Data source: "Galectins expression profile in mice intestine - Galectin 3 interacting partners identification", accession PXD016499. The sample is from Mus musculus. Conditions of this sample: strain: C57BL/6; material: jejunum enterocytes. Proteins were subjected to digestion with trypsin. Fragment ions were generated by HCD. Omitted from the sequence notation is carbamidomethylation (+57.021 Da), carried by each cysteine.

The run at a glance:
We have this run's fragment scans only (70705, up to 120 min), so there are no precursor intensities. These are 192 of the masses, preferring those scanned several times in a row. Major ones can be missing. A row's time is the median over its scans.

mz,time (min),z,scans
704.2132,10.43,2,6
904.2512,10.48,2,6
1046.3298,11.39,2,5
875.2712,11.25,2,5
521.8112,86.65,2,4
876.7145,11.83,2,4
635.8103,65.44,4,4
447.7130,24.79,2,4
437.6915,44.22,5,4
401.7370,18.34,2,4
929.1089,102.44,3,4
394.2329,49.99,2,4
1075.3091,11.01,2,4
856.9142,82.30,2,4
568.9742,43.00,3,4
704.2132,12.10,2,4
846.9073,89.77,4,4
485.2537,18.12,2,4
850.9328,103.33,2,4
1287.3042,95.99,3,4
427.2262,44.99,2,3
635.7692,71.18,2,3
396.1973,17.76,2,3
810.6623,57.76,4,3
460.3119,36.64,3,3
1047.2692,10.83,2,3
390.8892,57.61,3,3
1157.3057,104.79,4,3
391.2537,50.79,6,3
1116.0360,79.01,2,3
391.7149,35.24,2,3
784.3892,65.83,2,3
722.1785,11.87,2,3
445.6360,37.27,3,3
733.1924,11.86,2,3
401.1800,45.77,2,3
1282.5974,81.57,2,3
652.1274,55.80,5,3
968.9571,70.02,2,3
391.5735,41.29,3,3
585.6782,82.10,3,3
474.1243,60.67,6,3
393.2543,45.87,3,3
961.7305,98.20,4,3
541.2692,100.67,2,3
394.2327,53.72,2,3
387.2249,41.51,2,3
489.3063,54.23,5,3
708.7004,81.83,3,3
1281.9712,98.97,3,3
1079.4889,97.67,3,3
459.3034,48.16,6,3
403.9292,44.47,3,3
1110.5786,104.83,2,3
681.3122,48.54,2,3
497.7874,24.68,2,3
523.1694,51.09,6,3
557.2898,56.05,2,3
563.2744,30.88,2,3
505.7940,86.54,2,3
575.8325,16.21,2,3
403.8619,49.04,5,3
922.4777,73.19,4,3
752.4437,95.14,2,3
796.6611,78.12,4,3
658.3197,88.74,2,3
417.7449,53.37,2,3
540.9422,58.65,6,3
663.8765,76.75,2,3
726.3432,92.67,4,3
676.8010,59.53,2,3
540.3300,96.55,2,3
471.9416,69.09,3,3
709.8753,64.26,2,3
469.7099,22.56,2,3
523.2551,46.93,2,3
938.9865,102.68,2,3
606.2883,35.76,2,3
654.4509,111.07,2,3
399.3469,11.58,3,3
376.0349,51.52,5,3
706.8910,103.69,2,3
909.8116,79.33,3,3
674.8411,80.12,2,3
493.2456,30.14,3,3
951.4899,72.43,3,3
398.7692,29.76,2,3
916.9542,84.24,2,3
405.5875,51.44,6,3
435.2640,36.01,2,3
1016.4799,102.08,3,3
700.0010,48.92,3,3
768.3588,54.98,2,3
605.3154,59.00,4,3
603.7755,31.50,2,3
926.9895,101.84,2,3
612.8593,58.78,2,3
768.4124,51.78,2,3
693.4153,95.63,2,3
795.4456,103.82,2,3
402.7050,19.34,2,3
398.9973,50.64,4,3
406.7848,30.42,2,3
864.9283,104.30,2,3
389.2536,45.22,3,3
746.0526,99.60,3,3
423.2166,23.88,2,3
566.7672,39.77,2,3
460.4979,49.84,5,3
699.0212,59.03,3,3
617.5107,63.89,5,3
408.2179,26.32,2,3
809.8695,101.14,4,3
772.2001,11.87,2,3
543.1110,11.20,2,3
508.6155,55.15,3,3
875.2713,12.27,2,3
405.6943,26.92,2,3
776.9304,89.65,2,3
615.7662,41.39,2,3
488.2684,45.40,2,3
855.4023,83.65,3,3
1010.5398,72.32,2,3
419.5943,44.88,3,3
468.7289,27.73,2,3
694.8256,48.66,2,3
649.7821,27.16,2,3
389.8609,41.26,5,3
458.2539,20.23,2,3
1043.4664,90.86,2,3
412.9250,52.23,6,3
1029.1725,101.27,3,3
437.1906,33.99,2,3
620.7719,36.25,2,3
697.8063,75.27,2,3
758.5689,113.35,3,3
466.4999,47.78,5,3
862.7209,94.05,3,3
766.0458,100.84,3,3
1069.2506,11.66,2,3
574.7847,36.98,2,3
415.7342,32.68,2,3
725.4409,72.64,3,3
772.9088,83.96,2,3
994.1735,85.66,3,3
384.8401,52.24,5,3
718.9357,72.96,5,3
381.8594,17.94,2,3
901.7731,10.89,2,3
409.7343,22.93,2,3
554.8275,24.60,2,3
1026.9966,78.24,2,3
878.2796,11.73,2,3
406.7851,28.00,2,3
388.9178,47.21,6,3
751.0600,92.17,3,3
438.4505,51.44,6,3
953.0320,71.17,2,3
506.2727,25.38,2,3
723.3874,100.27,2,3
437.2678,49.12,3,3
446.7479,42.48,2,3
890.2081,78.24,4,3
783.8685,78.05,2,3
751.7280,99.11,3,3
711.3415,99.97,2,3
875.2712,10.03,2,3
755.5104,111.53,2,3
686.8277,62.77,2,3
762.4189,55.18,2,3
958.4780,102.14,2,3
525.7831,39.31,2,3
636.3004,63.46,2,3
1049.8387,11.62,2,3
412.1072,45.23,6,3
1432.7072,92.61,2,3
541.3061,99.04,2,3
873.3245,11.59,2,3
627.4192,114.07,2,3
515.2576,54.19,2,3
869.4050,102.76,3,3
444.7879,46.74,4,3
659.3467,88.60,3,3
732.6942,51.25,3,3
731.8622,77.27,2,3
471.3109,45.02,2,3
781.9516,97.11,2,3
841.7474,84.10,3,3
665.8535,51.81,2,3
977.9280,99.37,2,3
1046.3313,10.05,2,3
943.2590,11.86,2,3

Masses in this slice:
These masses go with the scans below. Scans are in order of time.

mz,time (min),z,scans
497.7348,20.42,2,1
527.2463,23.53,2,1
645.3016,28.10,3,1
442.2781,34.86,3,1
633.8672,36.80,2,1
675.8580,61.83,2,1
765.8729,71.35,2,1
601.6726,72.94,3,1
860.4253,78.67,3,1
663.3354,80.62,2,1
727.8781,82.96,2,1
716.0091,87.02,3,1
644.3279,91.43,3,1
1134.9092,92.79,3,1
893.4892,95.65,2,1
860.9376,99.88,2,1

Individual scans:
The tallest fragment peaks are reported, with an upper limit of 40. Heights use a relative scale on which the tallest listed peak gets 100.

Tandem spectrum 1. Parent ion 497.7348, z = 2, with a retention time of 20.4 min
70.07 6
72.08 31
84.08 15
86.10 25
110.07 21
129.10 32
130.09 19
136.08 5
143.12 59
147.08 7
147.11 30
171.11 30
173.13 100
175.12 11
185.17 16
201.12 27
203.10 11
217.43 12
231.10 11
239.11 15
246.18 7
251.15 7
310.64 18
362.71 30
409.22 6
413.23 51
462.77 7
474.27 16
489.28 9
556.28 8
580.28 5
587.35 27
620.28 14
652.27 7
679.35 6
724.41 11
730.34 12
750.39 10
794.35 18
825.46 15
Assigned peaks: 175.12 (y1); 620.28 (y5); 310.64 (y5++); 794.35 (y7); 201.12 (b2); 556.28 (y5-CH4SO); 173.13 (a2); 70.07 (Imm-P); 86.10 (Imm-L/I)
Proposed peptide: SISSPSM[+15.9949]NR, 0.90
Probable co-eluting peptide: AVTHLNNVK (2+), giving 147.11 (y1); 171.11 (b2); 246.18 (y2); 409.22 (b4); 474.27 (y4); 587.35 (y5); 724.41 (y6); 750.39 (b7); 825.46 (y7)

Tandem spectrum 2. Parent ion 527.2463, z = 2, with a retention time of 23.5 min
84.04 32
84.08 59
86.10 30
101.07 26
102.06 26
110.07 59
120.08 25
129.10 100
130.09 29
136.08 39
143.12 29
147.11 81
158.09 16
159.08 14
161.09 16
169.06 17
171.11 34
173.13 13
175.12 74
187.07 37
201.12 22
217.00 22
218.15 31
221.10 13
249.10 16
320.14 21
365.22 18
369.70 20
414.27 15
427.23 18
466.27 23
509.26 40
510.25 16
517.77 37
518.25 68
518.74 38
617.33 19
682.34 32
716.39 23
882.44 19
Assigned peaks: 147.11 (y1); 218.15 (y2); 365.22 (y3); 466.27 (y4); 682.34 (y6); 129.10 (y1-H2O); 130.09 (y1-NH3); 201.12 (y2-NH3); 169.06 (b2-NH3); 101.07 (a1); 158.09 (a2); 84.04 (Imm-E-H2O); 84.08 (Imm-K-NH3); 102.06 (Imm-E); 120.08 (Imm-F)
Proposed peptide: QGGESETFAK, 0.99

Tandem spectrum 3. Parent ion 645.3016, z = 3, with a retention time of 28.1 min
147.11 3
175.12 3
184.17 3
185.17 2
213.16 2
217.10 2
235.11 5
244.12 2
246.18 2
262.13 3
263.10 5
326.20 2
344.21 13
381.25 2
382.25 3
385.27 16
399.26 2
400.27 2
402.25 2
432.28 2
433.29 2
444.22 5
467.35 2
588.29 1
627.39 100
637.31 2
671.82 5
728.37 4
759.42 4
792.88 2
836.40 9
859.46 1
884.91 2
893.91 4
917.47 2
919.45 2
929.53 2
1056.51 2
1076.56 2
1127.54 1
Assigned peaks: 147.11 (y1); 919.45 (y7); 1056.51 (y8); 1127.54 (y9); 671.82 (y11++); 728.37 (y12++); 792.88 (y13++); 836.40 (y14++); 893.91 (y15++); 263.10 (b2); 884.91 (y15-H2O++); 235.11 (a2)
Proposed peptide: FDSELSQAHEETQREK, 0.99

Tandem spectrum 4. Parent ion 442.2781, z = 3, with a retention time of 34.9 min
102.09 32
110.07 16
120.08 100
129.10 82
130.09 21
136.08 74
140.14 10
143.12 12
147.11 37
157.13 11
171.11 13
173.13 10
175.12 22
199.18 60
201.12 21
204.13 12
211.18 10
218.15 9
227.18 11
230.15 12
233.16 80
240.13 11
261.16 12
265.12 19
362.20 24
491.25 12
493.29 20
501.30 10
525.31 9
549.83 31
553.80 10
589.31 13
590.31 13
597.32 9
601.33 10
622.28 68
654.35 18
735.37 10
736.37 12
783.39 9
Assigned peaks: 147.11 (y1); 501.30 (y4); 493.29 (y9++); 549.83 (y10++); 227.18 (b2); 129.10 (y1-H2O); 130.09 (y1-NH3); 199.18 (a2)
Proposed peptide: LILGGLEKPEKK, 0.90

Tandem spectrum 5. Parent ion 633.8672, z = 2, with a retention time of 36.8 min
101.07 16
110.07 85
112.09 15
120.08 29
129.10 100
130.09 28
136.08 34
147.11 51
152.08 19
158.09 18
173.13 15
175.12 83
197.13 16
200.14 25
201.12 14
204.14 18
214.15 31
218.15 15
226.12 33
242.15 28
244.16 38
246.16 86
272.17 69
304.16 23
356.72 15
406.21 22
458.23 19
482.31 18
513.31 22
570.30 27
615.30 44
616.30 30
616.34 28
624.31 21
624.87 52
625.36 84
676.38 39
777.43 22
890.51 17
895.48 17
Assigned peaks: 175.12 (y1); 272.17 (y2); 356.72 (y6++); 242.15 (b2); 158.09 (y1-NH3); 895.48 (y8-NH3); 101.07 (a1); 214.15 (a2); 624.87 (p-H2O++); 625.36 (p-NH3++); 112.09 (Imm-R-NH3)
Proposed peptide: QLLAEGINRPR, 0.90

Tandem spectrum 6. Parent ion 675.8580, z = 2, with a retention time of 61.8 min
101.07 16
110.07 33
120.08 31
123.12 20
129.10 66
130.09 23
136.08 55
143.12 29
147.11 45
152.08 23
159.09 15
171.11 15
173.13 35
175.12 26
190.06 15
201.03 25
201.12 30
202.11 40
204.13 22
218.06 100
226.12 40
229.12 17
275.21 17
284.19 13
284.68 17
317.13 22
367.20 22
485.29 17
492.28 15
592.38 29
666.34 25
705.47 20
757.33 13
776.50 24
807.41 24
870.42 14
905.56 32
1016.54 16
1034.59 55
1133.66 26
Assigned peaks: 147.11 (y1); 275.21 (y2); 592.38 (y5); 705.47 (y6); 776.50 (y7); 1034.59 (y9); 1133.66 (y10); 218.06 (b2); 317.13 (b3); 129.10 (y1-H2O); 130.09 (y1-NH3); 190.06 (a2); 120.08 (Imm-F)
Proposed peptide: GCVEEALGFLKK, 0.99

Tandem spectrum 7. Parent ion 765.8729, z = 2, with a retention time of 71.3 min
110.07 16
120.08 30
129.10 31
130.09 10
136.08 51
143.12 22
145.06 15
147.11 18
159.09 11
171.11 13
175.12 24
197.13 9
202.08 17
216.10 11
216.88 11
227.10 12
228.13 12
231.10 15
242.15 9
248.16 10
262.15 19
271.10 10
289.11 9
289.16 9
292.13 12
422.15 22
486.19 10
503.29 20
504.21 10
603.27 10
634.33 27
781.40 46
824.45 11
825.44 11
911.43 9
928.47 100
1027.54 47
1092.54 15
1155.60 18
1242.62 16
Assigned peaks: 175.12 (y1); 289.16 (y2); 503.29 (y4); 634.33 (y5); 781.40 (y6); 928.47 (y7); 1027.54 (y8); 1155.60 (y9); 1242.62 (y10); 145.06 (b2); 202.08 (b3); 289.11 (b4); 504.21 (b6); 603.27 (b7); 271.10 (b4-H2O); 486.19 (b6-H2O); 216.10 (internal SQ); 228.13 (internal QV); 120.08 (Imm-F)
Proposed peptide: SGGSSQVFFMTLNR, 0.99

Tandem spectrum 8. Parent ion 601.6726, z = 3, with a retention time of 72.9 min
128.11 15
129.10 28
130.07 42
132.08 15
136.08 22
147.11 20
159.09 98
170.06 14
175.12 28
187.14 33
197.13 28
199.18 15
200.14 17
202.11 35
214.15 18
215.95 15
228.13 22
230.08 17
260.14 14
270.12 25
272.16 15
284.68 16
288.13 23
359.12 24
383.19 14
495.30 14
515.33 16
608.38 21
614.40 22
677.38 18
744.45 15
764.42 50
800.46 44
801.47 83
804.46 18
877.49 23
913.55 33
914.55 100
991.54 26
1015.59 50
Assigned peaks: 147.11 (y1); 677.38 (y6); 764.42 (y7); 877.49 (y8); 991.54 (y9); 129.10 (y1-H2O); 383.19 (b4-NH3); 495.30 (b5-H2O); 608.38 (b6-H2O); 214.15 (a2); 272.16 (internal ITG); 159.09 (Imm-W)
Proposed peptide: QITGLLWNLSSSDKLK, 0.90

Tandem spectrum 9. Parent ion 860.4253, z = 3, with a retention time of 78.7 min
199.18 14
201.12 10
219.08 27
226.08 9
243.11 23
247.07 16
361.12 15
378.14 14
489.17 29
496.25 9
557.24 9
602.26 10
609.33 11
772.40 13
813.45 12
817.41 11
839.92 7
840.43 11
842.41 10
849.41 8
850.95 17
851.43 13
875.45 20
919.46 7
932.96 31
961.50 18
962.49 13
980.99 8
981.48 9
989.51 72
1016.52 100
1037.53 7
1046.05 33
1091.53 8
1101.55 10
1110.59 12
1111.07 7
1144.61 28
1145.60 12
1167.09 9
Assigned peaks: 496.25 (y4); 609.33 (y5); 772.40 (y6); 919.46 (y7); 1016.52 (y8); 1144.61 (y9); 839.92 (y13++); 875.45 (y14++); 932.96 (y15++); 989.51 (y16++); 1046.05 (y17++); 1167.09 (y19++); 247.07 (b2); 361.12 (b3); 489.17 (b4); 602.26 (b5); 980.99 (y16-NH3++); 1037.53 (y17-NH3++); 1101.55 (y18-NH3++); 219.08 (a2); 243.11 (internal NQ); 840.43 (y13++ 13C)
Proposed peptide: DMNQILDAYENKKPFYLYTGR, 0.99

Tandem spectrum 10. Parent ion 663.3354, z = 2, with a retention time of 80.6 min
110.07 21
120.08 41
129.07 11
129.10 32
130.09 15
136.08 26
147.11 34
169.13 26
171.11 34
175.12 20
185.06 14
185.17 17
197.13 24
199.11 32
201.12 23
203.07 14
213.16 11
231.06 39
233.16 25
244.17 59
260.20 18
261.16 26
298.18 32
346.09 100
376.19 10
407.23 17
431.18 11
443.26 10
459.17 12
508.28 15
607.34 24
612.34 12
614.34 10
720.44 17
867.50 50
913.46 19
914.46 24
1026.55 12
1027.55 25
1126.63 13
Assigned peaks: 147.11 (y1); 244.17 (y2); 407.23 (y3); 508.28 (y4); 607.34 (y5); 720.44 (y6); 867.50 (y7); 231.06 (b2); 346.09 (b3); 459.17 (b4); 129.10 (y1-H2O); 130.09 (y1-NH3); 203.07 (a2); 431.18 (a4); 185.17 (internal IV-CO); 201.12 (internal VT); 213.16 (internal IV); 233.16 (internal IF-CO); 261.16 (internal IF); 376.19 (internal DIF); 120.08 (Imm-F); 136.08 (Imm-Y)
Proposed peptide: DDDIFIVTYPK, 0.99

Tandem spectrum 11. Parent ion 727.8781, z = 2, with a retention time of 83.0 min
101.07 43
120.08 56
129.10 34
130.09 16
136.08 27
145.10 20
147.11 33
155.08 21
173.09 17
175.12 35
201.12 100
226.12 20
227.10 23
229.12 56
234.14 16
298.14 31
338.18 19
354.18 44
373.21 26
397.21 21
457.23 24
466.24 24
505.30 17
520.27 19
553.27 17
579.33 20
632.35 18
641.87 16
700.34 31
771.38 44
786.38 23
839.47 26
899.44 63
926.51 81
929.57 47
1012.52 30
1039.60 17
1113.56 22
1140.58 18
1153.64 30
Assigned peaks: 147.11 (y1); 373.21 (y3); 520.27 (y4); 786.38 (y6); 1113.56 (y9); 229.12 (b2); 457.23 (b4); 129.10 (y1-H2O); 130.09 (y1-NH3); 201.12 (a2); 120.08 (Imm-F)
Proposed peptide: DILDLVHEFPEK, 0.99
Probable co-eluting peptide: FANSLVGVQQQLQAFNTYR (3+), giving 175.12 (y1); 338.18 (y2); 553.27 (y4); 700.34 (y5); 771.38 (y6); 899.44 (y7); 1012.52 (y8); 1140.58 (y9)

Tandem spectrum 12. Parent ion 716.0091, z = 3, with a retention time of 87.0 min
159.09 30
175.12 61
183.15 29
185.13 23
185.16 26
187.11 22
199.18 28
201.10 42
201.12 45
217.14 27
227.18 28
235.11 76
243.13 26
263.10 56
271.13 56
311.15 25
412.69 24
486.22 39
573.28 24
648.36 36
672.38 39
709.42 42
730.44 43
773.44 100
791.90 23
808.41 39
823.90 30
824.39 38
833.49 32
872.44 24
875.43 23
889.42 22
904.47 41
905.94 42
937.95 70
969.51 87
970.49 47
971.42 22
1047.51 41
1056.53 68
Assigned peaks: 175.12 (y1); 773.44 (y6); 904.47 (y7); 823.90 (y13++); 889.42 (y14++); 937.95 (y15++); 791.90 (y13-CH4SO++); 905.94 (y15-CH4SO++)
Proposed peptide: GDVPMTEIDHFMPLLM[+15.9949]QR, 0.90

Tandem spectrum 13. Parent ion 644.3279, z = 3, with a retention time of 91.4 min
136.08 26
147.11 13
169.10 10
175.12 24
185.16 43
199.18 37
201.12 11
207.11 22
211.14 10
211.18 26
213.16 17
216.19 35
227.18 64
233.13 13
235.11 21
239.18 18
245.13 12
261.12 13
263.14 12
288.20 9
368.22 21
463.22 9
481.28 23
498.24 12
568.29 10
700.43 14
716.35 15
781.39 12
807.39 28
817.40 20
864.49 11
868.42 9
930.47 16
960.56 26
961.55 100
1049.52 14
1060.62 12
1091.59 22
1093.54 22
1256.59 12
Assigned peaks: 175.12 (y1); 498.24 (y4); 716.35 (y6); 817.40 (y7); 930.47 (y8); 1093.54 (y9); 1256.59 (y10); 213.16 (b2); 807.39 (y13-H2O++); 185.16 (a2); 463.22 (internal SFVE); 136.08 (Imm-Y)
Proposed peptide: VISFVEYYLTAFHEGR, 0.99

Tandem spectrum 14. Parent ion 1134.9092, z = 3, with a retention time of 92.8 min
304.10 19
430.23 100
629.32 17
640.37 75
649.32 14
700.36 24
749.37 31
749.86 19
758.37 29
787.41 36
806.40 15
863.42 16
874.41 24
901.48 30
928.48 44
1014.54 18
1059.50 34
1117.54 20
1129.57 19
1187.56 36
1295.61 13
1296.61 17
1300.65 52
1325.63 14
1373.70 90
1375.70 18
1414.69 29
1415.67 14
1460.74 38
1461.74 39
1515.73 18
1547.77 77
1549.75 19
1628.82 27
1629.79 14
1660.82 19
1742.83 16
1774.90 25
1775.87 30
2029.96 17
Assigned peaks: 430.23 (y4); 640.37 (y6); 901.48 (y8); 1373.70 (y12); 1460.74 (y13); 1547.77 (y14); 1774.90 (y16); 629.32 (b5); 700.36 (b6); 874.41 (b8); 1059.50 (b10); 1187.56 (b11); 1300.65 (b12); 1414.69 (b13); 1515.73 (b14); 758.37 (b14++); 1628.82 (b15); 928.48 (b17++); 749.37 (b14-H2O++); 749.86 (b14-NH3++); 806.40 (b15-NH3++); 863.42 (b16-NH3++); 1461.74 (y13 13C)
Proposed peptide: RLETEASSGQQLNTLNLSSPFDLNFPLPGEK, 0.99

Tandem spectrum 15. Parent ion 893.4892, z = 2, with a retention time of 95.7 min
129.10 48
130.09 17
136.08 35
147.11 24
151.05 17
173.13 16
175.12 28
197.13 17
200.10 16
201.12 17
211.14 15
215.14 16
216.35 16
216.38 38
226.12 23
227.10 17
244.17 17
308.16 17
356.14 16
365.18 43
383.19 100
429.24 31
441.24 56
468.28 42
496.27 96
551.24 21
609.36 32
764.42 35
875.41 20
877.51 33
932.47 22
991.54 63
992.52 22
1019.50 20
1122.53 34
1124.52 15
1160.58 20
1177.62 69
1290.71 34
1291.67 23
Compared with scan 8, this peptide measures about 17.03 Da lighter. The peaks in common include that scan's y1, y7, y8 and y9.
Assigned peaks: 147.11 (y1); 764.42 (y7); 877.51 (y8); 991.54 (y9); 1177.62 (y10); 1290.71 (y11); 383.19 (b4); 496.27 (b5); 609.36 (b6); 129.10 (y1-H2O); 130.09 (y1-NH3); 308.16 (b3-H2O); 365.18 (b4-H2O); 197.13 (a2); 468.28 (a5); 173.13 (internal LS-CO); 201.12 (internal LS); 215.14 (internal IT)
Proposed peptide: [-17.0265]-QITGLLWNLSSSDKLK, 0.90

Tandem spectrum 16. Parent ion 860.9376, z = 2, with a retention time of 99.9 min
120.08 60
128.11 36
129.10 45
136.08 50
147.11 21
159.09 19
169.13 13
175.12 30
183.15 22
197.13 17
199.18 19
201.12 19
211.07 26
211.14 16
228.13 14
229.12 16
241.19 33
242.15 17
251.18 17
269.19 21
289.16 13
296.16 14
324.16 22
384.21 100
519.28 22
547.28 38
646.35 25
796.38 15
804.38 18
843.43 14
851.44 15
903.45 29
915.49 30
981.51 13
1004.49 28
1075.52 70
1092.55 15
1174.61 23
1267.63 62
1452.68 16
Assigned peaks: 147.11 (y1); 804.38 (y8); 903.45 (y9); 1004.49 (y10); 1075.52 (y11); 1174.61 (y12); 1452.68 (y14); 269.19 (b2); 384.21 (b3); 547.28 (b4); 646.35 (b5); 129.10 (y1-H2O); 201.12 (y2-NH3); 251.18 (b2-H2O); 128.11 (a1); 241.19 (a2); 519.28 (a4); 229.12 (internal LD); 136.08 (Imm-Y)
Proposed peptide: [+42.0106]-LLDYVATVEDEAAAAK, 0.85

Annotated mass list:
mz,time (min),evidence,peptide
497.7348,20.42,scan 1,SISSPSM[+15.9949]NR
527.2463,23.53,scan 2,QGGESETFAK
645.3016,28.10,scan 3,FDSELSQAHEETQREK
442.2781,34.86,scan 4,LILGGLEKPEKK
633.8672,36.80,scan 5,QLLAEGINRPR
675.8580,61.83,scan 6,GCVEEALGFLKK
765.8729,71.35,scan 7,SGGSSQVFFMTLNR
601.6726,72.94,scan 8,QITGLLWNLSSSDKLK
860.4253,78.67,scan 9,DMNQILDAYENKKPFYLYTGR
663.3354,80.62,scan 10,DDDIFIVTYPK
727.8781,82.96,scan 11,DILDLVHEFPEK
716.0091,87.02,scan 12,GDVPMTEIDHFMPLLM[+15.9949]QR
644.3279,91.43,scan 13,VISFVEYYLTAFHEGR
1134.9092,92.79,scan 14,RLETEASSGQQLNTLNLSSPFDLNFPLPGEK
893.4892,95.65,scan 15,[-17.0265]-QITGLLWNLSSSDKLK
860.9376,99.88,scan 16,[+42.0106]-LLDYVATVEDEAAAAK